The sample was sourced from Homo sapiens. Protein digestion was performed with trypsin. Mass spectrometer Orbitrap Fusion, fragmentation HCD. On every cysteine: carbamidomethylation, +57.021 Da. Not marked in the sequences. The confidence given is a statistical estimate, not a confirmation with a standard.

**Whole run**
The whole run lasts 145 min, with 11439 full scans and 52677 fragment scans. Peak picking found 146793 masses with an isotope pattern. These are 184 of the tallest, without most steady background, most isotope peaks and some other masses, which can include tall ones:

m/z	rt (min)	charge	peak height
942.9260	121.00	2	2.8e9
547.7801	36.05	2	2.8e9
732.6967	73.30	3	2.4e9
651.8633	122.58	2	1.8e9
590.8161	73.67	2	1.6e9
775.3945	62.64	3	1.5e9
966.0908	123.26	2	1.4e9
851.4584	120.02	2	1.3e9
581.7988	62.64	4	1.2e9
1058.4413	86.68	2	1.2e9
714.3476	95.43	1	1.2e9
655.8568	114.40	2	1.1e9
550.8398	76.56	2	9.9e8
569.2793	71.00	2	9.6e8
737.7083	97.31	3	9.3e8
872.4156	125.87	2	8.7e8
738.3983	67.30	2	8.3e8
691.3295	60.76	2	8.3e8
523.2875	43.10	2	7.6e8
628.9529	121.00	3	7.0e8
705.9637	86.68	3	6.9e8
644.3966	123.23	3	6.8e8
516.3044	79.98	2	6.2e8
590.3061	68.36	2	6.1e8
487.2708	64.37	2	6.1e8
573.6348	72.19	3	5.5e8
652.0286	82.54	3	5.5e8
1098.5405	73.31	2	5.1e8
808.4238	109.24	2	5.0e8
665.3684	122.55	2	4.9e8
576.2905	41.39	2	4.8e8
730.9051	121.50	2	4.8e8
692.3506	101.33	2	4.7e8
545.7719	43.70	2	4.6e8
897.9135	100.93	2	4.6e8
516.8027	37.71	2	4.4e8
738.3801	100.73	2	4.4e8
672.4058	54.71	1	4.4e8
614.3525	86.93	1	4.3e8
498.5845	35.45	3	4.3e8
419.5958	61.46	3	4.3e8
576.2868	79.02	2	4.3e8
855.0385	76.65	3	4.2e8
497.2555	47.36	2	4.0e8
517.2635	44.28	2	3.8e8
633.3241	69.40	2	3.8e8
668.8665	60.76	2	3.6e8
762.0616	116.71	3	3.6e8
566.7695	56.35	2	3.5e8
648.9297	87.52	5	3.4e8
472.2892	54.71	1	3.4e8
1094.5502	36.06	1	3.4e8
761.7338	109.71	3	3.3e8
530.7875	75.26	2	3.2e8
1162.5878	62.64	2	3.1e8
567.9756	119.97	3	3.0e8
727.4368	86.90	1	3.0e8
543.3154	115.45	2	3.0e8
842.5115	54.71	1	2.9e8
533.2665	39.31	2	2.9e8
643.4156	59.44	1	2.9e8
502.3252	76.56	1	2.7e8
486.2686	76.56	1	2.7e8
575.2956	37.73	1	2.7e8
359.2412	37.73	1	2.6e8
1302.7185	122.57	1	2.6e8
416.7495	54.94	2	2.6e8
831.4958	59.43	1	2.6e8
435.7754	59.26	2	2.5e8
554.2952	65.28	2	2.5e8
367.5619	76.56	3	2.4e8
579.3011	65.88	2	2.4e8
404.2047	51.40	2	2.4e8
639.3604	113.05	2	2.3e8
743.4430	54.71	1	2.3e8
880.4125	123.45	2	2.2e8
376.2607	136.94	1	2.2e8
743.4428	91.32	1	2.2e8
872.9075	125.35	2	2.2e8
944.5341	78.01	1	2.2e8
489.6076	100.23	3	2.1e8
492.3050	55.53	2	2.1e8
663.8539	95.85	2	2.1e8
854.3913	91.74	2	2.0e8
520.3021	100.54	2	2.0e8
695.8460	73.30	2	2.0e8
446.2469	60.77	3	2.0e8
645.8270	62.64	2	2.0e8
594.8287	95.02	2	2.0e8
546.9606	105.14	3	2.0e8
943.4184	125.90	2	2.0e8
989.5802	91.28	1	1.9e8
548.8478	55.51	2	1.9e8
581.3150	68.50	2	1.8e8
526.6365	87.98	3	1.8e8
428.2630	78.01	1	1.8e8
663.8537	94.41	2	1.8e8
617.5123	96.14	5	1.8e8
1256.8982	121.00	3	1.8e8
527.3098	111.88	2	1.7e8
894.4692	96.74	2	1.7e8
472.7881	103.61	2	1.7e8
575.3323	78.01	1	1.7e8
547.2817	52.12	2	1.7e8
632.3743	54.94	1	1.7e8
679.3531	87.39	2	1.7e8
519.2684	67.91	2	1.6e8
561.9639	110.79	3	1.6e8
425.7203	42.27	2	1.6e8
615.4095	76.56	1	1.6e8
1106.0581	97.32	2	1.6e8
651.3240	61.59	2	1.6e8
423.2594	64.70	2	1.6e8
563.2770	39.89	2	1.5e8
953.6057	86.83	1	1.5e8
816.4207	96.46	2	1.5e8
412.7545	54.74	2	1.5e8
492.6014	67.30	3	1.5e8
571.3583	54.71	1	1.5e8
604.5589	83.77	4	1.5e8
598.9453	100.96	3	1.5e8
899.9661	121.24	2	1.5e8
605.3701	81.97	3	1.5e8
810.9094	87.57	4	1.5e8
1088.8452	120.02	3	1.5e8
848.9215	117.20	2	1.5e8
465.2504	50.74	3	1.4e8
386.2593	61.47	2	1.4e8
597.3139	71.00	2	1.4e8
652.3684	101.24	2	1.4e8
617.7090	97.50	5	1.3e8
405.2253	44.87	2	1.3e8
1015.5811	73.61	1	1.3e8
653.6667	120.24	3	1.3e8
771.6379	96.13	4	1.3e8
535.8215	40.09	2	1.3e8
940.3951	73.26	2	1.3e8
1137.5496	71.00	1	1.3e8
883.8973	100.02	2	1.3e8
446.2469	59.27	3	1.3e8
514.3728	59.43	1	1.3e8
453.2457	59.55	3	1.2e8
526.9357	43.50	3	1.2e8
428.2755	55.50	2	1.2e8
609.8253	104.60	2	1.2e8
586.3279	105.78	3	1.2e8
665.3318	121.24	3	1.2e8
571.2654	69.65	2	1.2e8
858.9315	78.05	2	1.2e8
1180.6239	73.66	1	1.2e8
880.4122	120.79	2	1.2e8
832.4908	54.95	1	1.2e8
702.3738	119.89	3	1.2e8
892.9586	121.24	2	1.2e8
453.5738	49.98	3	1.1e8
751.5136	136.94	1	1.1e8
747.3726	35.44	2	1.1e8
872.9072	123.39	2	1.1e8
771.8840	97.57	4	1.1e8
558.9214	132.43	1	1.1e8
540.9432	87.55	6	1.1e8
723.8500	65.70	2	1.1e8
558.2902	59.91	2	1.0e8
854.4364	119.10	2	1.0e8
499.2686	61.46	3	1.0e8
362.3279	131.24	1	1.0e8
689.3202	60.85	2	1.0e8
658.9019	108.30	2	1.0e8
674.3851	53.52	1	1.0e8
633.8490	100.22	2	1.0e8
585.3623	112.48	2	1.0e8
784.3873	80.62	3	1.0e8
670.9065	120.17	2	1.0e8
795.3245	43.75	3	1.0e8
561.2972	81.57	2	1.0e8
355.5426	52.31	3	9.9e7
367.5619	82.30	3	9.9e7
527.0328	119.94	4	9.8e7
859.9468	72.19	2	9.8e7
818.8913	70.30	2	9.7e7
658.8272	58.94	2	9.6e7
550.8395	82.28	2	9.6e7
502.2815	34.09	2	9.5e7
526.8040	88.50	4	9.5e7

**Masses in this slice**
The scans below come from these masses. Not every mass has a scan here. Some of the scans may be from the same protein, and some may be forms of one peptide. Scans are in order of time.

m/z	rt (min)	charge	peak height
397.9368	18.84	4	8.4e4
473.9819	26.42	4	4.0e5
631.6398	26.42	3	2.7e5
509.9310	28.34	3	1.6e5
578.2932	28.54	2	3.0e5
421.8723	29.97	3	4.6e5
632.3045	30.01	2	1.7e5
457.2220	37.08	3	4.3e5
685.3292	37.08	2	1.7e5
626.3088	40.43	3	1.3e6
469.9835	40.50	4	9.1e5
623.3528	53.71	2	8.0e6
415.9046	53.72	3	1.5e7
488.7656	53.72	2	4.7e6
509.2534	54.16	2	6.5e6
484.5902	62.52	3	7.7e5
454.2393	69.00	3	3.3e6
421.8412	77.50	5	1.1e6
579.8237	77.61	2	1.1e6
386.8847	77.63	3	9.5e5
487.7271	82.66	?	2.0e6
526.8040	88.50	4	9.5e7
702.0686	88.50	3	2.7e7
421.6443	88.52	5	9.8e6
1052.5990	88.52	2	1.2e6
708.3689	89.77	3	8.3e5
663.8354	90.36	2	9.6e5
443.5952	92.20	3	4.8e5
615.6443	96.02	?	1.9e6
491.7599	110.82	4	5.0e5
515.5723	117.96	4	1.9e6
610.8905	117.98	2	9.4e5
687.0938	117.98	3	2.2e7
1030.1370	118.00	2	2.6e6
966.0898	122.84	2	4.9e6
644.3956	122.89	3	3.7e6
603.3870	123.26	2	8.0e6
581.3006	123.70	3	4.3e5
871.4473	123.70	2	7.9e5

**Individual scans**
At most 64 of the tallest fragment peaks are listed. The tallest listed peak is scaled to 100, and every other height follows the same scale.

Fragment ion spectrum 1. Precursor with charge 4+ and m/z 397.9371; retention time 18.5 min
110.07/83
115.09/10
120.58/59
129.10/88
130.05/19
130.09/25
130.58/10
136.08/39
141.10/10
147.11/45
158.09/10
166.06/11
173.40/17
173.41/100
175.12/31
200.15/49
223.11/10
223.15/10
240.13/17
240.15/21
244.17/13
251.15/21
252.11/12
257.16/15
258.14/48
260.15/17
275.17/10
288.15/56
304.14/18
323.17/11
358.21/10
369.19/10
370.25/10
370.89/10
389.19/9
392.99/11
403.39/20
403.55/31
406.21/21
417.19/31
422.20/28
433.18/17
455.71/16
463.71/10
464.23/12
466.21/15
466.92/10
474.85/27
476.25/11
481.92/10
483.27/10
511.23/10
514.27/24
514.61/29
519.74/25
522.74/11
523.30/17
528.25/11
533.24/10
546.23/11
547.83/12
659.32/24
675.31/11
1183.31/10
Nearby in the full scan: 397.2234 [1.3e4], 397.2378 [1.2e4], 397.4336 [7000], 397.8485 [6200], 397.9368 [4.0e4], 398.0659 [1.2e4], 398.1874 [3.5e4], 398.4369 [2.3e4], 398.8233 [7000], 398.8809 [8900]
Peak identities: 129.10 [y1-18] | 110.07 [imm H] | 288.15 [b2] | 258.14 [y2-17] | 147.11 [y1] | 417.19 [b3] | 422.20 [y3] | 519.74 [b8^2] | 130.09 [y1-17] | 659.32 [b5] | 304.14 [b7^3] | 260.15 [a2] | 455.71 [b7^2] | 257.16 [y2-18] | 546.23 [b4] | 275.17 [y2] | 511.23 [b8-17^2] | 533.24 [y4-18] | 358.21 [y3-64] | 389.19 [a3]
Best candidate: RMEELHNQEM[Oxidation]QK (99%)
Protein: Splicing factor, proline- and glutamine-rich (SFPQ, P23246)

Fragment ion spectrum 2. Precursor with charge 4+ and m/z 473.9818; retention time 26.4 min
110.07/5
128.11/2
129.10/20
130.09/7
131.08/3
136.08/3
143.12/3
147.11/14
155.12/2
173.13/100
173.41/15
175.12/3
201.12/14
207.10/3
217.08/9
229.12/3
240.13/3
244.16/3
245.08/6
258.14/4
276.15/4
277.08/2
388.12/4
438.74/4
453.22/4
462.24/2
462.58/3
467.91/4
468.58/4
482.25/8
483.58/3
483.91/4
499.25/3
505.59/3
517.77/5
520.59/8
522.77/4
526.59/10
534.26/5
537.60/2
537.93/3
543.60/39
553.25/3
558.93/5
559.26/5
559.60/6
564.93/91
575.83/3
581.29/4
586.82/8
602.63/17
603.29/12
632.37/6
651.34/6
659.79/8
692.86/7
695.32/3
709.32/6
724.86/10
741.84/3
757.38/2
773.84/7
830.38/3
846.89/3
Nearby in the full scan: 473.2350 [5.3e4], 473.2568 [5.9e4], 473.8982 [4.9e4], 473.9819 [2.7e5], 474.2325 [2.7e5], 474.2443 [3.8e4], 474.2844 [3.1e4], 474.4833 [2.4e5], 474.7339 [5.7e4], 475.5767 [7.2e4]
Peak identities: 173.13 [a2] | 564.93 [y13^3] | 129.10 [y1-18] | 602.63 [y14^3] | 147.11 [y1] | 201.12 [b2] | 526.59 [y12^3] | 724.86 [y11^2] | 217.08 [int. DE-28] | 586.82 [y9^2] | 692.86 [y11-64^2] | 130.09 [y1-17] | 651.34 [y10^2] | 245.08 [int. DE] | 522.77 [y8^2] | 276.15 [y2] | 258.14 [y2-18] | 483.91 [y11^3 13C] | 229.12 [int. LD] | 846.89 [y13^2] | 483.58 [y11^3] | 277.08 [int. EM[Oxidation]]
Best candidate: SLDEM[Oxidation]EKQQREQVEK (99%)
Protein: Splicing factor, proline- and glutamine-rich (SFPQ, P23246)

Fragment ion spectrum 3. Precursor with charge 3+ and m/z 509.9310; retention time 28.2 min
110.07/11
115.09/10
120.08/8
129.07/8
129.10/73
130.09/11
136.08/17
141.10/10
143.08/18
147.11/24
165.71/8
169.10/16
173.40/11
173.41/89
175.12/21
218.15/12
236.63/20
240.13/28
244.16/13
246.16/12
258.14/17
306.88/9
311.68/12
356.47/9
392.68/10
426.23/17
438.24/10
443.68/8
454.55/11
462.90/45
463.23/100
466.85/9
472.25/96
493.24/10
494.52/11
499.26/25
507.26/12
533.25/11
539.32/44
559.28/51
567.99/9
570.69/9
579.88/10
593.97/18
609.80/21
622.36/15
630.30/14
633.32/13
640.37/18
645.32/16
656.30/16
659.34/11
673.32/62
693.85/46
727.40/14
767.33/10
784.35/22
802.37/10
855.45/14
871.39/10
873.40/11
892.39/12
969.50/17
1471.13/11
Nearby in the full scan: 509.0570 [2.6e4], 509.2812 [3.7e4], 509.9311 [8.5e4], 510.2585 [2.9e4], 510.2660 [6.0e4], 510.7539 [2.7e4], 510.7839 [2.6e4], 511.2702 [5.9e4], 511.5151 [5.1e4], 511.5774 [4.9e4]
Peak identities: 472.25 [y4] | 673.32 [y6] | 559.28 [y5] | 539.32 [b5] | 240.13 [b2-18] | 784.35 [y7-17] | 175.12 [y1] | 236.63 [y4^2] | 640.37 [b6] | 426.23 [b4] | 969.50 [b9] | 258.14 [b2] | 656.30 [y6-17] | 169.10 [b3-18^2] | 622.36 [b6-18] | 727.40 [b7] | 855.45 [b8] | 246.16 [y2] | 311.68 [b6-18^2] | 871.39 [y8-17] | 392.68 [y7-17^2]
Best candidate: KEPAITSQNSPEAR (99%)
Protein: Transcription elongation factor A protein 1 (TCEA1, P23193)

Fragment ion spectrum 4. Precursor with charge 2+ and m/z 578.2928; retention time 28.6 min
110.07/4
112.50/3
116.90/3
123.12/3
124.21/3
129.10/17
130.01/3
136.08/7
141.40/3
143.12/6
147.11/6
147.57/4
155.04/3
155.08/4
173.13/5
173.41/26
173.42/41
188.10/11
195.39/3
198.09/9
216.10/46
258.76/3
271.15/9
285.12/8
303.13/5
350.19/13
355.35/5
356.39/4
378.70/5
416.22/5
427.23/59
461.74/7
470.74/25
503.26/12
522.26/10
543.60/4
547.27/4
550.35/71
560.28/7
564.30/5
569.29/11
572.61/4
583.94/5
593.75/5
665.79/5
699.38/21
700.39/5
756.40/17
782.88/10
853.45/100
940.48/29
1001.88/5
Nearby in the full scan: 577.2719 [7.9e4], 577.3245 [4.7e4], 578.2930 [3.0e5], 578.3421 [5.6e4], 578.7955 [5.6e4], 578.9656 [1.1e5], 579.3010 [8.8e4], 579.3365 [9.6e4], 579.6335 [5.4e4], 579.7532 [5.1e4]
Peak identities: 853.45 [y9] | 427.23 [y9^2] | 216.10 [b2] | 940.48 [y10] | 470.74 [y10^2] | 699.38 [y7] | 756.40 [y8] | 350.19 [y7^2] | 503.26 [y5] | 569.29 [precursor-18^2] | 188.10 [a2] | 198.09 [b2-18] | 285.12 [b3-18] | 461.74 [y10-18^2] | 303.13 [b3] | 416.22 [y4] | 378.70 [y8^2] | 155.08 [int. PG]
Best candidate: NTSPGPVSSPGR (99%)
Protein: Proline-rich protein 36 (PRR36, Q9H6K5)

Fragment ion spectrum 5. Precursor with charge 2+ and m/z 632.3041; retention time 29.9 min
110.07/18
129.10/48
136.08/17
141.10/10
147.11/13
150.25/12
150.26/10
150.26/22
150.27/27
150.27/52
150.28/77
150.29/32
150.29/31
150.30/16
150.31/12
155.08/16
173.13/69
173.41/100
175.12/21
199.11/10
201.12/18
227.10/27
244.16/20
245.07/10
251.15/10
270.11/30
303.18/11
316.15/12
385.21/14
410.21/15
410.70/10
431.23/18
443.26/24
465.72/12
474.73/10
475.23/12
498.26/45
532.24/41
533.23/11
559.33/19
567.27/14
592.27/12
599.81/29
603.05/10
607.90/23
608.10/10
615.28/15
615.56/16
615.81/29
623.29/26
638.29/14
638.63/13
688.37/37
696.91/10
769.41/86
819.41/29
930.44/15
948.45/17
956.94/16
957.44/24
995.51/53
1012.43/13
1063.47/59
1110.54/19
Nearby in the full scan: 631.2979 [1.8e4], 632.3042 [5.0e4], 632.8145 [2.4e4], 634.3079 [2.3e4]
Relative to scan 2, the neutral mass is about 629.30 Da lighter. The peaks in common include scan 2's b2. Moved by the same mass, divided by the ion's charge: that scan's y11^2 to 410.21 (y6^2 here), y13^2 to 532.24 (y8^2 here).
Peak identities: 173.13 [a2] | 1063.47 [y8] | 532.24 [y8^2] | 688.37 [y5] | 819.41 [y6] | 623.29 [precursor-18^2] | 175.12 [y1] | 559.33 [y4] | 201.12 [b2] | 431.23 [y3] | 948.45 [y7] | 930.44 [y7-18] | 410.21 [y6^2] | 465.72 [y7-18^2] | 475.23 [y7^2 13C] | 316.15 [b3] | 303.18 [y2] | 474.73 [y7^2]
Best candidate: SLDEMEKQQR (99%)
Protein: Splicing factor, proline- and glutamine-rich (SFPQ, P23246)

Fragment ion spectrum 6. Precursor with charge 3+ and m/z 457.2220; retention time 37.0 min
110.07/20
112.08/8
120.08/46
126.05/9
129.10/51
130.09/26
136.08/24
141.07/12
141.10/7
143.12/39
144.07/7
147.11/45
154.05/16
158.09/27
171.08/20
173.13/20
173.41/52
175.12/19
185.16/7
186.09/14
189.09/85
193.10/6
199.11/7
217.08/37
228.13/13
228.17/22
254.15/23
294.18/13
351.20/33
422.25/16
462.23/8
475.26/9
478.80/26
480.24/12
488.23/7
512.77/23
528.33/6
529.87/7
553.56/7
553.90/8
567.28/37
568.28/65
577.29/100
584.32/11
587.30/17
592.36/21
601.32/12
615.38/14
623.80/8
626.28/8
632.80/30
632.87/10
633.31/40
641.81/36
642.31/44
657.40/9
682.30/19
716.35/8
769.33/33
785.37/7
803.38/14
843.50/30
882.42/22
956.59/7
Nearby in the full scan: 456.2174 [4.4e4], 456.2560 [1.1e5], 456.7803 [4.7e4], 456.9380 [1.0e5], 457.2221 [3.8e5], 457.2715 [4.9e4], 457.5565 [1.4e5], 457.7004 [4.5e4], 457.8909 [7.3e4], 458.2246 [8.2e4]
Peak identities: 577.29 [y10^2] | 189.09 [a2] | 568.28 [y10-18^2] | 129.10 [y1-18] | 120.08 [imm F] | 147.11 [y1] | 642.31 [y11^2 13C] | 633.31 [y11-18^2 13C] | 567.28 [y5] | 217.08 [b2] | 641.81 [y11^2] | 769.33 [y7] | 351.20 [y3] | 632.80 [y11-18^2] | 130.09 [y1-17] | 512.77 [y9^2] | 882.42 [y8] | 682.30 [y6] | 803.38 [b7] | 294.18 [y2] | 601.32 [b5] | 480.24 [y4] | 462.23 [y4-18] | 488.23 [b4] | 785.37 [b7-18]
Best candidate: SEEK[Methyl]ISDSEGFK (90%)
Protein: Splicing factor, proline- and glutamine-rich (SFPQ, P23246)

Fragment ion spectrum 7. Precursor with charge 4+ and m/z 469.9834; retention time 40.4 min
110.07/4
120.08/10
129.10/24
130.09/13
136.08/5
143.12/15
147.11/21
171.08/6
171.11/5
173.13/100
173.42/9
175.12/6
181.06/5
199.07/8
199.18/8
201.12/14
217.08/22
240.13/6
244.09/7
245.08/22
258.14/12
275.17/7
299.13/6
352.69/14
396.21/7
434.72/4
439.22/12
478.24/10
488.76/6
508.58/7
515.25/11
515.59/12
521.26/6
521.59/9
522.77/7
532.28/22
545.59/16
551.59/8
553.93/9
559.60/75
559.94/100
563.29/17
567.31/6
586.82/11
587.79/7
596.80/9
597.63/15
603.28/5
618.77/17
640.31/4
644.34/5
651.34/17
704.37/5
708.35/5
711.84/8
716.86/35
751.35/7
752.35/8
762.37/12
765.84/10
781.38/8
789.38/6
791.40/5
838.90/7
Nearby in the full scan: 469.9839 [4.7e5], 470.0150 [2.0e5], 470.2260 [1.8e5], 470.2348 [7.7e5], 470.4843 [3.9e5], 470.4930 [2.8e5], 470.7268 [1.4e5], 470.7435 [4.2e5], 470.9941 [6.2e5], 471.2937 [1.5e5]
Relative to scan 2, this peptide measures about 15.99 Da lighter. Shared peaks include that scan's b2, y1, y8^2, y9^2 and y10^2. Shifted by that mass, divided by the ion's charge: that scan's y11^2 to 716.86, y11^3 to 478.24, y12^3 to 521.26, y13^2 to 838.90, y13^3 to 559.60.
Peak identities: 559.94 [y13^3 13C] | 173.13 [a2] | 559.60 [y13^3] | 716.86 [y11^2] | 129.10 [y1-18] | 147.11 [y1] | 651.34 [y10^2] | 201.12 [b2] | 130.09 [y1-17] | 258.14 [y2-18] | 586.82 [y9^2] | 478.24 [y11^3] | 521.59 [y12^3 13C] | 781.38 [y12^2] | 838.90 [y13^2] | 522.77 [y8^2] | 521.26 [y12^3] | 708.35 [y11-17^2]
Best candidate: SLDEMEKQQREQVEK (99%)
Protein: Splicing factor, proline- and glutamine-rich (SFPQ, P23246)

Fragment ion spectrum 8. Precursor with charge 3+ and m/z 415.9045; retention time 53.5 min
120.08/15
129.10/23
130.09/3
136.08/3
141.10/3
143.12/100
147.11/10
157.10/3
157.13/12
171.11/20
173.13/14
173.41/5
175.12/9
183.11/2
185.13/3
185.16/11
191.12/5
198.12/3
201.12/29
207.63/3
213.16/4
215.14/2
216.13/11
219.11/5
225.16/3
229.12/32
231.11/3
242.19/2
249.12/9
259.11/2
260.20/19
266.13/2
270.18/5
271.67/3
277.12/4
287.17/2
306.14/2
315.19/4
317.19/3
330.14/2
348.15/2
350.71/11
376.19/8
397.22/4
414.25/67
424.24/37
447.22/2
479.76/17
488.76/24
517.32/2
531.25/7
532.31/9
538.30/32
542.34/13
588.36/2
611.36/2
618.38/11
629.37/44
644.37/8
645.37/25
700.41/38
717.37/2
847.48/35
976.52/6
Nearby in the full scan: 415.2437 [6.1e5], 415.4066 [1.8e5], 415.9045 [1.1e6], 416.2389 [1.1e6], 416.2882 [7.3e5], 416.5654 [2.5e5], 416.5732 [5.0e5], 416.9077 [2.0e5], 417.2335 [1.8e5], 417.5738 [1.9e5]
Peak identities: 143.12 [a2] | 414.25 [y4] | 629.37 [y6] | 700.41 [y7] | 424.24 [y8^2] | 847.48 [y8] | 229.12 [int. VE] | 538.30 [y10^2] | 201.12 [int. VE-28] | 488.76 [y9^2] | 171.11 [b2] | 479.76 [y9-18^2] | 120.08 [imm F] | 542.34 [y5] | 350.71 [y7^2] | 185.16 [int. IV-28] | 216.13 [int. SK] | 175.12 [y1] | 249.12 [int. EF-28] | 376.19 [int. VEF] | 976.52 [y9] | 270.18 [b3] | 191.12 [int. FA-28] | 219.11 [int. FA] | 315.19 [y6^2] | 277.12 [int. EF] | 213.16 [int. IV] | 397.22 [y4-17] | 317.19 [y3] | 207.63 [y4^2] | 198.12 [int. SK-18] | 271.67 [y5^2] | 242.19 [a3] | 259.11 [int. EF-18] | 306.14 [int. FAS] | 287.17 [int. ASK] | 348.15 [int. EFA] | 330.14 [int. EFA-18] | 611.36 [y6-18] | 447.22 [int. VEFA]
Best candidate: GIVEFASKPAAR (99%)
Protein: Splicing factor, proline- and glutamine-rich (SFPQ, P23246)

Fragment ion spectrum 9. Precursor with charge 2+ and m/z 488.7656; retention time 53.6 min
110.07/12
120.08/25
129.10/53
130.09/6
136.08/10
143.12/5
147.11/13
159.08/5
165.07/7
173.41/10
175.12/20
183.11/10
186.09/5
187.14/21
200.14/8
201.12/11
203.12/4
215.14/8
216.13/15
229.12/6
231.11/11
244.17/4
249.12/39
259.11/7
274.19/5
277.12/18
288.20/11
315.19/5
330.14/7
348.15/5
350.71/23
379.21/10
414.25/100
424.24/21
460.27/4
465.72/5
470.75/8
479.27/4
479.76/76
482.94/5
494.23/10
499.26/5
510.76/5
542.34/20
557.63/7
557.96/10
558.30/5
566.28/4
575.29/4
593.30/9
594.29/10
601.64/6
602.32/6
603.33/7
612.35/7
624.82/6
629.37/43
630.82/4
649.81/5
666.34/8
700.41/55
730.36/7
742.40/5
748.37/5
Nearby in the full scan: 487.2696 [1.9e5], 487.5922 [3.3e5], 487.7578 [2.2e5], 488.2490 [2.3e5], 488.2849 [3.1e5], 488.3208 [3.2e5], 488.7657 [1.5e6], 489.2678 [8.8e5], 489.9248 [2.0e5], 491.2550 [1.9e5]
Relative to scan 8, the neutral mass is about 269.18 Da lighter. The two peak together, so the shorter may have broken off the longer in the ion source. Shared peaks include that scan's y1, y4, y5, y6, y6^2, y7, y7^2 and y8^2.
Peak identities: 414.25 [y4] | 479.76 [precursor-18^2] | 700.41 [y7] | 629.37 [y6] | 249.12 [a2] | 120.08 [imm F] | 350.71 [y7^2] | 424.24 [y8^2] | 175.12 [y1] | 542.34 [y5] | 277.12 [b2] | 216.13 [int. SK] | 330.14 [b3-18] | 259.11 [b2-18] | 612.35 [y6-17] | 315.19 [y6^2] | 348.15 [b3] | 159.08 [int. AS]
Best candidate: EFASKPAAR (99%)
Protein: Splicing factor, proline- and glutamine-rich (SFPQ, P23246)

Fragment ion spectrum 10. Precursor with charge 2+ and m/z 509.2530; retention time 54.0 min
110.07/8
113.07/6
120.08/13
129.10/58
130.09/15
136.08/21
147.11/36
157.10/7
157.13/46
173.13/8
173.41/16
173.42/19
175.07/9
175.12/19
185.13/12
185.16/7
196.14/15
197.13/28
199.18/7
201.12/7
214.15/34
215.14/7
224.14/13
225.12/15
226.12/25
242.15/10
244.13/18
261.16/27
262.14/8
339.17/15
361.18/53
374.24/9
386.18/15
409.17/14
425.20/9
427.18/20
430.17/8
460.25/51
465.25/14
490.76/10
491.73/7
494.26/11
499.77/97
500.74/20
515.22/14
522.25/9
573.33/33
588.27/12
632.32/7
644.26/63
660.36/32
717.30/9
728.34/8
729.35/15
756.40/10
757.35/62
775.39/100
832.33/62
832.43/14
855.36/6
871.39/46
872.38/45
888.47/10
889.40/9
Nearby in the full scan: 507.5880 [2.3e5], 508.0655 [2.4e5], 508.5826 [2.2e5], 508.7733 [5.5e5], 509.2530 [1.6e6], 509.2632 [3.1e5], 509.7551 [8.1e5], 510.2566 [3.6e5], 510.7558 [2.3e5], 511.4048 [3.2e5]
Peak identities: 644.26 [b5] | 757.35 [b6] | 129.10 [y1-18] | 871.39 [b7] | 147.11 [y1] | 261.16 [y2] | 500.74 [precursor-17^2] | 244.13 [y2-17] | 729.35 [a6] | 130.09 [y1-17] | 386.18 [b3] | 515.22 [b4] | 374.24 [y3] | 632.32 [y5]
Best candidate: RNDEELNK (98%)
Protein: Histone H2A type 1-D (H2AC7, P20671) (or a close relative)

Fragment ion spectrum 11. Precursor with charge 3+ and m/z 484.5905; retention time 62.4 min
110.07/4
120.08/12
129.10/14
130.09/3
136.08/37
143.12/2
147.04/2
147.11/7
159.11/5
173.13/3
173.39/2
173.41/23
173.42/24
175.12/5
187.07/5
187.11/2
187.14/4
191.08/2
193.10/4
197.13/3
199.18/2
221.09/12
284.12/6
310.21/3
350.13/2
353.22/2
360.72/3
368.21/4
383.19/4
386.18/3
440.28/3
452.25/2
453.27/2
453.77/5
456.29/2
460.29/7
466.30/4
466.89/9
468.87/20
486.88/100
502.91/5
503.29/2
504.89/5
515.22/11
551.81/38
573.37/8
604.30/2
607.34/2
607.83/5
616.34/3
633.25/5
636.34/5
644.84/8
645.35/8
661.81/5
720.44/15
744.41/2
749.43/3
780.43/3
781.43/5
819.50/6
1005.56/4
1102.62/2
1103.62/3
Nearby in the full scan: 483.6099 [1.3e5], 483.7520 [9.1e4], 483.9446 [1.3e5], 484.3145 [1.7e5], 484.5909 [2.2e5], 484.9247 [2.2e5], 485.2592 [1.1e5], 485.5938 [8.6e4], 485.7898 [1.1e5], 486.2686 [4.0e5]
Peak identities: 551.81 [y10^2] | 136.08 [imm Y] | 720.44 [y6] | 129.10 [y1-18] | 120.08 [imm F] | 221.09 [b2] | 645.35 [y12^2 13C] | 644.84 [y12^2] | 573.37 [y5] | 147.11 [y1] | 460.29 [y4] | 284.12 [int. GEP] | 819.50 [y7] | 633.25 [b6] | 193.10 [a2] | 383.19 [int. PGEV] | 1005.56 [y9] | 368.21 [y10^3] | 360.72 [y6^2] | 130.09 [y1-17] | 1103.62 [y10 13C] | 616.34 [y11^2] | 350.13 [b3] | 503.29 [y9^2] | 1102.62 [y10] | 187.11 [y2-17]
Best candidate: YGEPGEVFINK[Methyl]GK (85%)
Protein: Splicing factor, proline- and glutamine-rich (SFPQ, P23246)

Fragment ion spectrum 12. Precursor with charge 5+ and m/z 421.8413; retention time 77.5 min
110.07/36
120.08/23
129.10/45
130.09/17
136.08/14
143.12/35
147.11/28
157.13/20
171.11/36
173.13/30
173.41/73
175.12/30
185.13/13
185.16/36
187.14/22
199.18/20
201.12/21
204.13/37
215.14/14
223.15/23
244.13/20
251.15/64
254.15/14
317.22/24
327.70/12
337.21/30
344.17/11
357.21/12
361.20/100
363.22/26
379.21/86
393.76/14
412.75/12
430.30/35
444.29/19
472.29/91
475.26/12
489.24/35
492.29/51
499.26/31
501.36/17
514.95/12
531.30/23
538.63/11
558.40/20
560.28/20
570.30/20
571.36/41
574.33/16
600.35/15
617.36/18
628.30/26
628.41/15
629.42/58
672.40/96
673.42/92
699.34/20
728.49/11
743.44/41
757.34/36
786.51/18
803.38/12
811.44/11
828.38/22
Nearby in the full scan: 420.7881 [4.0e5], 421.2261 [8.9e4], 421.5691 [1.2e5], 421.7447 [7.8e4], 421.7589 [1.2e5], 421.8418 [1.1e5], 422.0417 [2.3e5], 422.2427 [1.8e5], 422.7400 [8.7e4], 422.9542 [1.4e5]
Peak identities: 361.20 [b3-18] | 673.42 [y6] | 379.21 [b3] | 251.15 [b2] | 492.29 [b4] | 129.10 [y1-18] | 204.13 [y2] | 110.07 [imm H] | 430.30 [y4] | 499.26 [int. IRND] | 337.21 [y6^2] | 147.11 [y1] | 317.22 [y3] | 531.30 [b9^2] | 223.15 [a2] | 558.40 [y5] | 786.51 [y7] | 130.09 [y1-17] | 393.76 [y7^2] | 357.21 [int. LN[Deamidated]K] | 475.26 [b4-17] | 514.95 [y13^3] | 538.63 [y14^3]
Best candidate: HLQLAIRNDEELN[Deamidated]KLLGK (99%)
Protein: Histone H2A type 1-D (H2AC7, P20671) (or a close relative)

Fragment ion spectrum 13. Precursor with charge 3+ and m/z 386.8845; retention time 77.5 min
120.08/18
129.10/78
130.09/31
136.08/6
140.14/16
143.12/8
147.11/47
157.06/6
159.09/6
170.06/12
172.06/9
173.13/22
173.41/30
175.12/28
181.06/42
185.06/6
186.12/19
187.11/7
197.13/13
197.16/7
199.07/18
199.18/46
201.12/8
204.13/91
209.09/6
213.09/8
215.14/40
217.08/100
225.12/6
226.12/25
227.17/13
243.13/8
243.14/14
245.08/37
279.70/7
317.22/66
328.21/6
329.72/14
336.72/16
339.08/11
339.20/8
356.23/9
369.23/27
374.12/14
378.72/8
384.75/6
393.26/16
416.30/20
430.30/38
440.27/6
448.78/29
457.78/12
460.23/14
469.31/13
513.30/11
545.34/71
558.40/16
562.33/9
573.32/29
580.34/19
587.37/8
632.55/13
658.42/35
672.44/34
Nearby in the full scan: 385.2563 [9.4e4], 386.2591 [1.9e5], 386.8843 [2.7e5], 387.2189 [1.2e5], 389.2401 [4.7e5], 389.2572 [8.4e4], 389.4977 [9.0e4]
Against scan 12, the neutral mass is about 946.54 Da lighter. Recurring here: that scan's y1, y2, y3, y4 and y5.
Peak identities: 217.08 [a2] | 204.13 [y2] | 129.10 [y1-18] | 317.22 [y3] | 147.11 [y1] | 199.18 [int. LL-28] | 215.14 [int. EL-28] | 430.30 [y4] | 245.08 [b2] | 672.44 [y6] | 130.09 [y1-17] | 448.78 [y8-18^2] | 186.12 [y2-18] | 558.40 [y5] | 336.72 [y6^2] | 393.26 [y7^2] | 243.14 [int. NK] | 374.12 [b3] | 469.31 [int. LNKL] | 227.17 [int. LL] | 457.78 [y8^2] | 513.30 [y9-18^2] | 356.23 [int. LNK] | 243.13 [int. EL] | 187.11 [y2-17] | 279.70 [y5^2] | 328.21 [y6-17^2] | 225.12 [int. EL-18] | 384.75 [y7-17^2]
Best candidate: DEELNKLLGK (99%)
Protein: Histone H2A type 1-D (H2AC7, P20671) (or a close relative)

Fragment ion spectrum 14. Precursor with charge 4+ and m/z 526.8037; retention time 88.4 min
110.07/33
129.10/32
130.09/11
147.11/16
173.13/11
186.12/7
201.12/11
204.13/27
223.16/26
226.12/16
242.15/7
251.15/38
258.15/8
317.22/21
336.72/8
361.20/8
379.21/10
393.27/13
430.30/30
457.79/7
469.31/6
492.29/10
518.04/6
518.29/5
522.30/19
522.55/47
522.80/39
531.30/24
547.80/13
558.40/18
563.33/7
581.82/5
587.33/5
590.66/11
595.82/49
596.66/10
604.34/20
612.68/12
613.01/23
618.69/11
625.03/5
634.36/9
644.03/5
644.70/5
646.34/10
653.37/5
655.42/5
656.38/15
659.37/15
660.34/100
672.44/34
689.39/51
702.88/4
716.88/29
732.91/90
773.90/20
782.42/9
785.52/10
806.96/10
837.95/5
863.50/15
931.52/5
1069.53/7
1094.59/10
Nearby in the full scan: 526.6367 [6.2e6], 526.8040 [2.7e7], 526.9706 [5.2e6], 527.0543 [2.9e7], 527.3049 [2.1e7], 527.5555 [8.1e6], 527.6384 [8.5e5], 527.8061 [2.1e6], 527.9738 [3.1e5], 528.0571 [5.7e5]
Compared with scan 12, this peptide measures about 0.98 Da lighter. Recurring here: scan 12's b3, b4, b9^2, y1, y2, y3, y4 and y5. Shifted by that mass, divided by the ion's charge: that scan's y6 to 672.44, y6^2 to 336.72, y7 to 785.52, y7^2 to 393.27.
Peak identities: 660.34 [b11^2] | 595.82 [b10^2] | 522.55 [precursor-17^4] | 522.80 [precursor-17^4 13C] | 251.15 [b2] | 672.44 [y6] | 110.07 [imm H] | 129.10 [y1-18] | 430.30 [y4] | 716.88 [b12^2] | 204.13 [y2] | 223.16 [a2] | 531.30 [b9^2] | 317.22 [y3] | 773.90 [b13^2] | 558.40 [y5] | 147.11 [y1] | 863.50 [y15^2] | 656.38 [y17^3] | 393.27 [y7^2] | 130.09 [y1-17] | 618.69 [y16^3] | 492.29 [b4] | 806.96 [y14^2] | 596.66 [b15^3] | 379.21 [b3] | 785.52 [y7] | 634.36 [b16^3] | 336.72 [y6^2] | 361.20 [b3-18] | 563.33 [b5] | 186.12 [y2-18] | 242.15 [int. LQ] | 457.79 [y8^2] | 469.31 [int. LNKL] | 653.37 [b17^3] | 837.95 [b14^2] | 655.42 [y6-17]
Best candidate: HLQLAIRNDEELNKLLGK (99%)
Protein: Histone H2A type 1-D (H2AC7, P20671) (or a close relative)

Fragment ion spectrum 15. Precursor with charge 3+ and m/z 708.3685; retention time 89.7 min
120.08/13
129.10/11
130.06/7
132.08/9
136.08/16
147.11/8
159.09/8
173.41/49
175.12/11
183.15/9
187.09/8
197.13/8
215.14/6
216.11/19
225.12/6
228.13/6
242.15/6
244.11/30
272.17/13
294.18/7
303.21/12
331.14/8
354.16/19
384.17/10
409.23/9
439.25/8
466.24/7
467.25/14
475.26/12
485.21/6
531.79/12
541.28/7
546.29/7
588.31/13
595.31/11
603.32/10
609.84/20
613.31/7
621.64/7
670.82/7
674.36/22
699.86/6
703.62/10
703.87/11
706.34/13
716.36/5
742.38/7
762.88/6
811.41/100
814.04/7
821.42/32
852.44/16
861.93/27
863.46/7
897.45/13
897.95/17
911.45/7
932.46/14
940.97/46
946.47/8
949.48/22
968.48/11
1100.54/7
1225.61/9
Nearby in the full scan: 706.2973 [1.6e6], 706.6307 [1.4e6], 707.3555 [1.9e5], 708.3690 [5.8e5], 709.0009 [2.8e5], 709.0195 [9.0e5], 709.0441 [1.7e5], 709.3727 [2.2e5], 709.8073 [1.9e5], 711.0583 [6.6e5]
Peak identities: 897.45 [b8-17] | 531.79 [y11-18^2] | 175.12 [y1] | 946.47 [b18^2] | 1100.54 [b10]
Best candidate: M[Oxidation]AESLRIPEGPIDQGPAIGR (60%)
Protein: Alpha-(1,6)-fucosyltransferase (FUT8, Q9BYC5), if the peptide is right

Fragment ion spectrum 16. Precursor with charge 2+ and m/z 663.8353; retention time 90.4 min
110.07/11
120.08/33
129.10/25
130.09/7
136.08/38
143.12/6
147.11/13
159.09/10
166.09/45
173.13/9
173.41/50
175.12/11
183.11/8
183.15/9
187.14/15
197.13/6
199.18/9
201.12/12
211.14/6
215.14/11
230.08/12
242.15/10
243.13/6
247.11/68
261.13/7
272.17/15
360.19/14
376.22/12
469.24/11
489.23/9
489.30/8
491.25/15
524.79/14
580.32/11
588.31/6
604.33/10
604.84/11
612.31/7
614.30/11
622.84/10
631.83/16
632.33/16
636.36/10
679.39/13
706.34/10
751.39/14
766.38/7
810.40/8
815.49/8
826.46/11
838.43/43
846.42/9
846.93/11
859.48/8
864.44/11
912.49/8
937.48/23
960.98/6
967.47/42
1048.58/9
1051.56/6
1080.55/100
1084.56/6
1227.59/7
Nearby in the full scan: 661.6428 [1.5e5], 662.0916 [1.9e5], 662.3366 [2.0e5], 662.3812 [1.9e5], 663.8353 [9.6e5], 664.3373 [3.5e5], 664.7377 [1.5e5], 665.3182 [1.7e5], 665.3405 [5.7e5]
Peak identities: 1080.55 [y9] | 247.11 [b2] | 838.43 [y7] | 967.47 [y8] | 120.08 [imm F] | 129.10 [y1-18] | 632.33 [precursor-64^2 13C] | 631.83 [precursor-64^2] | 491.25 [y4] | 751.39 [y6] | 360.19 [b3] | 147.11 [y1] | 376.22 [y3] | 614.30 [y10^2] | 604.33 [y5] | 489.23 [b4] | 183.11 [b2-64] | 1227.59 [y10] | 130.09 [y1-17]
Best candidate: VM[Oxidation]LESFIDTQK (99%)
Protein: DNA replication licensing factor MCM2 (MCM2, P49736)

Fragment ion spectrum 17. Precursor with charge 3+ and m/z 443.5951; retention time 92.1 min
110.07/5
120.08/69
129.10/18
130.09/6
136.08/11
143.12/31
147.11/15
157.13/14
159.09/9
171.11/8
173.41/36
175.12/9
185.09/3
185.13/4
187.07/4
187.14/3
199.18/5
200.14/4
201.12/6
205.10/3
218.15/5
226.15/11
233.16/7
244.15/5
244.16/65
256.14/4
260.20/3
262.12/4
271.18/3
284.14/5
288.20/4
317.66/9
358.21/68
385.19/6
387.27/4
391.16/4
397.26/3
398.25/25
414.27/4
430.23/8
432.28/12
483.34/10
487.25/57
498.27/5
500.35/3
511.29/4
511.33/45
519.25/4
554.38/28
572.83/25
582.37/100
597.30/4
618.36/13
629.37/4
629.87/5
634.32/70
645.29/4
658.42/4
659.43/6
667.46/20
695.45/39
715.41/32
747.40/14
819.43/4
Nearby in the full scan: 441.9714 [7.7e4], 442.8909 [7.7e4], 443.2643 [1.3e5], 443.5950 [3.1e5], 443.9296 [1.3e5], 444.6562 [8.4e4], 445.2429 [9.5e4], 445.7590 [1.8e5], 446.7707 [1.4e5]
Peak identities: 582.37 [b6] | 634.32 [y6] | 120.08 [imm F] | 244.16 [y2] | 487.25 [y5] | 511.33 [b5] | 695.45 [b7] | 143.12 [int. GL-28] | 554.38 [a6] | 398.25 [b4] | 667.46 [a7] | 129.10 [y1-18] | 147.11 [y1] | 747.40 [y7] | 157.13 [int. LA-28] | 226.15 [y2-18] | 483.34 [a5] | 317.66 [y6^2] | 171.11 [int. GL] | 430.23 [y4] | 130.09 [y1-17] | 262.12 [int. FGG] | 391.16 [int. FGGE] | 187.07 [int. GE] | 185.13 [int. LA] | 205.10 [int. FG]
Best candidate: RGLALALFGGEPK (99%)
Protein: DNA replication licensing factor MCM2 (MCM2, P49736)

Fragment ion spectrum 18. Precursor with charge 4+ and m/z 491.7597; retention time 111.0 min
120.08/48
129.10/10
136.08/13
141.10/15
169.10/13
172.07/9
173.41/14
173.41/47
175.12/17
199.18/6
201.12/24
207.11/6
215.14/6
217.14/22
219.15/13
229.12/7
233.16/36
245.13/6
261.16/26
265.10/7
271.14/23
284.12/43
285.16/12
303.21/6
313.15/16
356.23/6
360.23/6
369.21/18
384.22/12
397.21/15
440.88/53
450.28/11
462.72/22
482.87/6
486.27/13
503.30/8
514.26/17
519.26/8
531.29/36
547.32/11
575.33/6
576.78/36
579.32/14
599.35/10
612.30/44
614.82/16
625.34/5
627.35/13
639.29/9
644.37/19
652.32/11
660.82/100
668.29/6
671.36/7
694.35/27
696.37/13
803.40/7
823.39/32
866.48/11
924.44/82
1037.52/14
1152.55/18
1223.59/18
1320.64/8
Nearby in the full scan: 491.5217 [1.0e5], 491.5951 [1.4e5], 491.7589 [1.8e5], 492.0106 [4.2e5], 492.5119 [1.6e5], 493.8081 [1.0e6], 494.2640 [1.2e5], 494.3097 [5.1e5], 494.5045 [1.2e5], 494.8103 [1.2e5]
Peak identities: 660.82 [y11^2] | 924.44 [y7] | 440.88 [y11^3] | 120.08 [imm F] | 612.30 [y10^2] | 284.12 [int. PAD] | 531.29 [b5] | 576.78 [y9^2] | 233.16 [a2] | 823.39 [y6] | 694.35 [y5] | 261.16 [b2] | 201.12 [int. DI-28] | 271.14 [int. VGN] | 462.72 [y7^2] | 644.37 [b6] | 1223.59 [y10] | 1152.55 [y9] | 175.12 [y1] | 514.26 [b5-17] | 397.21 [int. LPAD] | 141.10 [int. PA-28] | 579.32 [y4] | 1037.52 [y8] | 169.10 [int. PA] | 627.35 [b6-17] | 285.16 [int. GNL] | 384.22 [int. VGNL] | 652.32 [y11-17^2] | 450.28 [y3] | 172.07 [int. GN] | 519.26 [y8^2] | 1320.64 [y11] | 503.30 [a5] | 229.12 [int. DI] | 215.14 [int. IT] | 360.23 [b3] | 303.21 [y2]
Best candidate: LFVGNLPADITEDEFKR (99%)
Protein: Splicing factor, proline- and glutamine-rich (SFPQ, P23246)

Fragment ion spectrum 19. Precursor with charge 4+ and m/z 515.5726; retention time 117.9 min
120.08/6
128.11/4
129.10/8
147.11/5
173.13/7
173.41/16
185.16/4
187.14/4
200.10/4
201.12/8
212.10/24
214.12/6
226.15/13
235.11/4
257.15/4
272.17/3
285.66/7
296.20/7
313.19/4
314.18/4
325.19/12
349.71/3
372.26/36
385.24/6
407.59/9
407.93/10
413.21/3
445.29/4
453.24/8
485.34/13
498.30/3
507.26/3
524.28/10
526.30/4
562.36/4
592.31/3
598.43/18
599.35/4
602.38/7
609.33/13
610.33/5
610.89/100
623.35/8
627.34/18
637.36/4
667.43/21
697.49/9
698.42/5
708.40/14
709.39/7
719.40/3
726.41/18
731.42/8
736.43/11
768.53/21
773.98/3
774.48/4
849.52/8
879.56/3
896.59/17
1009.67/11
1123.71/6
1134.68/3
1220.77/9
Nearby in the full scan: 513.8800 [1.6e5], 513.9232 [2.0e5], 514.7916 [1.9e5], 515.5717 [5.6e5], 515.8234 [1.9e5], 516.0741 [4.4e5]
Peak identities: 610.89 [y11^2] | 372.26 [y3] | 212.10 [int. PN] | 667.43 [y12^2] | 768.53 [y7] | 726.41 [b8] | 598.43 [y5] | 627.34 [b7] | 896.59 [y8] | 708.40 [b8-18] | 609.33 [b7-18] | 485.34 [y4] | 226.15 [int. PK] | 325.19 [int. LPN] | 1009.67 [y9] | 407.93 [y11^3 13C] | 524.28 [int. PNIQA] | 697.49 [y6] | 1220.77 [y11] | 407.59 [y11^3] | 201.12 [b2] | 453.24 [int. PNIQ] | 623.35 [int. PNIQAV] | 129.10 [y1-18] | 173.13 [a2] | 296.20 [b3-18] | 602.38 [y11-17^2] | 1123.71 [y10] | 214.12 [int. GGV] | 385.24 [b4] | 147.11 [y1] | 698.42 [a8] | 313.19 [int. IAQ] | 599.35 [a7] | 774.48 [y15^2 13C] | 445.29 [y12^3] | 562.36 [y10^2] | 200.10 [int. AQ] | 773.98 [y15^2] | 879.56 [y8-17]
Best candidate: VTIAQGGVLPNIQAVLLPKK (99%)
Protein: Histone H2A type 1-D (H2AC7, P20671) (or a close relative)

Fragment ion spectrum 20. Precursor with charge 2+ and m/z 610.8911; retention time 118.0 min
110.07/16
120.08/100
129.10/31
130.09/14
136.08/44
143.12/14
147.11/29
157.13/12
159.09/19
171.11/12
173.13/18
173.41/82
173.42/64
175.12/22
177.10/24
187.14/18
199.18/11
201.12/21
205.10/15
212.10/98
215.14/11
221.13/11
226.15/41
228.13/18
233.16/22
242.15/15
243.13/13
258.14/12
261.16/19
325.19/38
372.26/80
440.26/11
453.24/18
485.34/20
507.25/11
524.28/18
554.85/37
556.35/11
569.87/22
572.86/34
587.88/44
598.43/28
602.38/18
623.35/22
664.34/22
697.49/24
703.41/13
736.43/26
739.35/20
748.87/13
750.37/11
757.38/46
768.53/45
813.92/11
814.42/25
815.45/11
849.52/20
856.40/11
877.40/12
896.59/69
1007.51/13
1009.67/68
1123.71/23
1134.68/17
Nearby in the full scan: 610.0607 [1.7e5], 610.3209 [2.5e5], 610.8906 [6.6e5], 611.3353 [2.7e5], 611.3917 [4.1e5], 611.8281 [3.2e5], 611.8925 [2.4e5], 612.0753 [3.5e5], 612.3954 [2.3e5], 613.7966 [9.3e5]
Relative to scan 19, the neutral mass is about 838.49 Da lighter. The two peak together, so the shorter may have broken off the longer in the ion source. Recurring here: scan 19's y3, y4, y5, y6, y7, y8, y9 and y10.
Peak identities: 212.10 [b2] | 372.26 [y3] | 896.59 [y8] | 1009.67 [y9] | 768.53 [y7] | 325.19 [b3] | 129.10 [y1-18] | 147.11 [y1] | 598.43 [y5] | 736.43 [b7] | 697.49 [y6] | 1123.71 [y10] | 623.35 [b6] | 849.52 [b8] | 485.34 [y4] | 453.24 [b4] | 602.38 [precursor-17^2] | 524.28 [b5] | 130.09 [y1-17] | 507.25 [b5-17]
Best candidate: PNIQAVLLPKK (99%)
Protein: Histone H2A type 1-D (H2AC7, P20671) (or a close relative)

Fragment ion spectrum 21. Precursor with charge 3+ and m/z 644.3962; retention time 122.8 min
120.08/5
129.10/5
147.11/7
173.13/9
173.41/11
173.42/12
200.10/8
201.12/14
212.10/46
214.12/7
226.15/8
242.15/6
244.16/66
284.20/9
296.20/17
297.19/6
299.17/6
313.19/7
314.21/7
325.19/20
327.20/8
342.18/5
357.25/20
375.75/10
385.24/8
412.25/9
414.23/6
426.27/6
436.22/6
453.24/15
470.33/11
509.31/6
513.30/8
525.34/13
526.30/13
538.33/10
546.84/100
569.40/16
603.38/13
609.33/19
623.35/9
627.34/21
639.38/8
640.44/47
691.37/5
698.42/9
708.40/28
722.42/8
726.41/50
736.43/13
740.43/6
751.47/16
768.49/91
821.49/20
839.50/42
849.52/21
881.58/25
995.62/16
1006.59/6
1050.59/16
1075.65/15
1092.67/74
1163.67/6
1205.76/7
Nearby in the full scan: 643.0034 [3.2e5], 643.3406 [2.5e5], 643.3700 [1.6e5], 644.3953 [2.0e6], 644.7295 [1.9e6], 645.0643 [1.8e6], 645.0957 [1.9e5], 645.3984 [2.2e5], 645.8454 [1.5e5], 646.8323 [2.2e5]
Against scan 19, this peptide measures about 128.09 Da lighter. The peaks in common include that scan's b2, b4, b7, b8 and y1. Shifted by that mass: scan 19's y3 to 244.16 (y2 here), y4 to 357.25 (y3 here), y5 to 470.33 (y4 here), y6 to 569.40 (y5 here), y7 to 640.44 (y6 here).
Peak identities: 546.84 [y10^2] | 768.49 [y7] | 1092.67 [y10] | 244.16 [y2] | 726.41 [b8] | 640.44 [y6] | 212.10 [int. PN] | 839.50 [b9] | 708.40 [b8-18] | 881.58 [y8] | 627.34 [b7] | 821.49 [b9-18] | 325.19 [int. LPN] | 357.25 [y3] | 609.33 [b7-18] | 296.20 [b3-18] | 1050.59 [b11] | 995.62 [y9] | 751.47 [y7-17] | 569.40 [y5] | 453.24 [int. PNIQ] | 1075.65 [y10-17] | 201.12 [b2] | 603.38 [y11^2] | 470.33 [y4] | 538.33 [y10-17^2] | 412.25 [int. IQAV] | 173.13 [a2] | 284.20 [int. AVL] | 623.35 [int. PNIQAV] | 698.42 [a8] | 327.20 [int. GGVL] | 513.30 [b5] | 226.15 [y2-18] | 385.24 [b4] | 200.10 [int. AQ] | 1205.76 [y11] | 147.11 [y1] | 313.19 [int. IAQ] | 214.12 [int. GGV] | 314.21 [b3] | 414.23 [int. TIAQ] | 242.15 [int. IQ] | 299.17 [int. QAV] | 1163.67 [b12] | 129.10 [y1-18] | 342.18 [int. QGGV]
Best candidate: VTIAQGGVLPNIQAVLLPK (99%)
Protein: Histone H2A type 1-D (H2AC7, P20671) (or a close relative)

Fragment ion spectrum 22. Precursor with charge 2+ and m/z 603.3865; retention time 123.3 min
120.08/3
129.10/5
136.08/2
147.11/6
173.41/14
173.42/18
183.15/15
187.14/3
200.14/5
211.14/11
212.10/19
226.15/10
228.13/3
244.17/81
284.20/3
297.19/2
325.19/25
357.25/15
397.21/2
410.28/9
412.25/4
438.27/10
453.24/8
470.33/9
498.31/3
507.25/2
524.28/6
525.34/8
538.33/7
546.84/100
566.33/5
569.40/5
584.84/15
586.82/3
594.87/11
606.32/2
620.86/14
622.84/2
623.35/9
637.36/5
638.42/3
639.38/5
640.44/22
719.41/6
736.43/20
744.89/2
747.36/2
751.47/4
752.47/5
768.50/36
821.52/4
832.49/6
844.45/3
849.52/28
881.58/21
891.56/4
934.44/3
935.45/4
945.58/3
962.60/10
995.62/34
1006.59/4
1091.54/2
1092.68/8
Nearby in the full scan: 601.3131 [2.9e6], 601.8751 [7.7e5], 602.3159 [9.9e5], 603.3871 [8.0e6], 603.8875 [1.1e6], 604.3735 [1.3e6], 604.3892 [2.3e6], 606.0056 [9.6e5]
Relative to scan 21, this peptide measures about 725.41 Da lighter. The peaks in common include scan 21's y4, y5, y6, y7, y8, y9, y10 and y10^2. Shifted by that mass: that scan's b11 to 325.19 (b3 here), b12 to 438.27 (b4 here).
Peak identities: 546.84 [y10^2] | 244.17 [y2] | 768.50 [y7] | 995.62 [y9] | 849.52 [b8] | 325.19 [b3] | 640.44 [y6] | 881.58 [y8] | 736.43 [b7] | 212.10 [int. PN] | 357.25 [y3] | 183.15 [a2] | 211.14 [b2] | 594.87 [precursor-17^2] | 226.15 [y2-18] | 962.60 [b9] | 438.27 [b4] | 410.28 [a4] | 623.35 [int. PNIQAV] | 470.33 [y4] | 1092.68 [y10] | 453.24 [int. PNIQ] | 538.33 [y10-17^2] | 524.28 [int. PNIQA] | 719.41 [b7-17] | 147.11 [y1] | 832.49 [b8-17] | 566.33 [b5] | 129.10 [y1-18] | 569.40 [y5] | 200.14 [int. NI-28] | 637.36 [b6] | 751.47 [y7-17] | 821.52 [a8] | 412.25 [int. IQAV] | 284.20 [int. AVL] | 945.58 [b9-17] | 228.13 [int. NI] | 498.31 [y9^2] | 297.19 [a3]
Best candidate: LPNIQAVLLPK (99%)
Protein: Histone H2A type 1-D (H2AC7, P20671) (or a close relative)

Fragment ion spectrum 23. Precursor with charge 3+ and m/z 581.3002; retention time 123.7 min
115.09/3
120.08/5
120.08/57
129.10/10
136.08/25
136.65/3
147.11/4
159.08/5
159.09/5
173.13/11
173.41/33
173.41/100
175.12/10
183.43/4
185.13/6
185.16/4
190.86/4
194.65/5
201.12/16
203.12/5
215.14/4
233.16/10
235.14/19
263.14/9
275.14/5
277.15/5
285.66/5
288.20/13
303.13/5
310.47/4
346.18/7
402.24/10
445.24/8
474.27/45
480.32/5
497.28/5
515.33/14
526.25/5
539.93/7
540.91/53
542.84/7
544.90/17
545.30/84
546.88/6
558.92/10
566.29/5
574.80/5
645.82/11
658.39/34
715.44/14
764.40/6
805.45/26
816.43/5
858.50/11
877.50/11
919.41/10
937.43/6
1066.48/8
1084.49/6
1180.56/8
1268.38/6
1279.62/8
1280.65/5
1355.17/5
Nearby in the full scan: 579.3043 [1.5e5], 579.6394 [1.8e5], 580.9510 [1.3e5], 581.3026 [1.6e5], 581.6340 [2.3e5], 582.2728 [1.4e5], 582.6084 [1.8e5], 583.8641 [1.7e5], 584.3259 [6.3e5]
Peak identities: 545.30 [y5] | 120.08 [imm F] | 474.27 [y4] | 658.39 [y6] | 805.45 [y7] | 136.08 [imm Y] | 235.14 [a2] | 201.12 [int. TV] | 288.20 [y2] | 173.13 [int. TV-28] | 919.41 [b8-18] | 175.12 [y1] | 263.14 [b2] | 1279.62 [y11] | 1180.56 [y10] | 1066.48 [b9-18] | 445.24 [b4-18] | 346.18 [b3-18] | 1084.49 [b9] | 937.43 [b8] | 185.13 [int. LA]
Best candidate: VYTVVDEMFLAGEIR (99%)
Protein: AP-2 complex subunit sigma (AP2S1, P53680)

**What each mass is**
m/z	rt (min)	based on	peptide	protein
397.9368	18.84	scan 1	RMEELHNQEM[Oxidation]QK	SFPQ
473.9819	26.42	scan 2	SLDEM[Oxidation]EKQQREQVEK	SFPQ
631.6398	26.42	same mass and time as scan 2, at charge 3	SLDEM[Oxidation]EKQQREQVEK	SFPQ
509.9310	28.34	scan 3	KEPAITSQNSPEAR	TCEA1
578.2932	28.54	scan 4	NTSPGPVSSPGR	PRR36
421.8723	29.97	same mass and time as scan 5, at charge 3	SLDEMEKQQR	SFPQ
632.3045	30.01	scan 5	SLDEMEKQQR	SFPQ
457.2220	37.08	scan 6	SEEK[Methyl]ISDSEGFK	SFPQ
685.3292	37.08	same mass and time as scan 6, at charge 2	SEEK[Methyl]ISDSEGFK	SFPQ
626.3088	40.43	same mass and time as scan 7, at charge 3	SLDEMEKQQREQVEK	SFPQ
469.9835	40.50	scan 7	SLDEMEKQQREQVEK	SFPQ
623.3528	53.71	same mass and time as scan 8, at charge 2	GIVEFASKPAAR	SFPQ
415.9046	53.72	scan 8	GIVEFASKPAAR	SFPQ
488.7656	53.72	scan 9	EFASKPAAR	SFPQ
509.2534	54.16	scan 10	RNDEELNK	H2AC7 (or a close relative)
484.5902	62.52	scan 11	YGEPGEVFINK[Methyl]GK	SFPQ
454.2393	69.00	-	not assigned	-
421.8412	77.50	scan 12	HLQLAIRNDEELN[Deamidated]KLLGK	H2AC7 (or a close relative)
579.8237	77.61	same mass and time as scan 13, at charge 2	DEELNKLLGK	H2AC7 (or a close relative)
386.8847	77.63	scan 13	DEELNKLLGK	H2AC7 (or a close relative)
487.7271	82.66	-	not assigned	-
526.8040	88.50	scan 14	HLQLAIRNDEELNKLLGK	H2AC7 (or a close relative)
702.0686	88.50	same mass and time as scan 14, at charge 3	HLQLAIRNDEELNKLLGK	H2AC7 (or a close relative)
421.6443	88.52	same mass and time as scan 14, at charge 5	HLQLAIRNDEELNKLLGK	H2AC7 (or a close relative)
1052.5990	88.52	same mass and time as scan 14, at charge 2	HLQLAIRNDEELNKLLGK	H2AC7 (or a close relative)
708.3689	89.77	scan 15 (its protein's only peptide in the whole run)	M[Oxidation]AESLRIPEGPIDQGPAIGR (uncertain)	FUT8, if the peptide is right (rests on one peptide)
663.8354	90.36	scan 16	VM[Oxidation]LESFIDTQK	MCM2
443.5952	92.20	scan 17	RGLALALFGGEPK	MCM2
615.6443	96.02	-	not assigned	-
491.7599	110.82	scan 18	LFVGNLPADITEDEFKR	SFPQ
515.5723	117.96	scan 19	VTIAQGGVLPNIQAVLLPKK	H2AC7 (or a close relative)
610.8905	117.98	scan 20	PNIQAVLLPKK	H2AC7 (or a close relative)
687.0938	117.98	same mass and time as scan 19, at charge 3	VTIAQGGVLPNIQAVLLPKK	H2AC7 (or a close relative)
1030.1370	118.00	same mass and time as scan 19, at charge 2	VTIAQGGVLPNIQAVLLPKK	H2AC7 (or a close relative)
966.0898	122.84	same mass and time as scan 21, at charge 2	VTIAQGGVLPNIQAVLLPK	H2AC7 (or a close relative)
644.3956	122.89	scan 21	VTIAQGGVLPNIQAVLLPK	H2AC7 (or a close relative)
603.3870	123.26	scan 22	LPNIQAVLLPK	H2AC7 (or a close relative)
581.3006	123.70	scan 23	VYTVVDEMFLAGEIR	AP2S1
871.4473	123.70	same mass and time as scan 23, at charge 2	VYTVVDEMFLAGEIR	AP2S1

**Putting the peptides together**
- Scans 1, 2, 5, 6, 7, 8, 9, 11 and 18: 8 peptides of Splicing factor, proline- and glutamine-rich (SFPQ, P23246). These scans cover residues 268-279, 299-315, 320-332, 414-425, 496-510 and 548-559 of its 707 residues.
- Scans 10, 12, 13, 14, 19, 20, 21 and 22: 7 peptides of Histone H2A type 1-D (H2AC7, P20671). These scans cover residues 83-120 of its 130 residues. Each could also come from a close relative.
- Scans 16 and 17: 2 peptides of DNA replication licensing factor MCM2 (MCM2, P49736). These scans cover residues 493-505 and 797-807 of its 904 residues.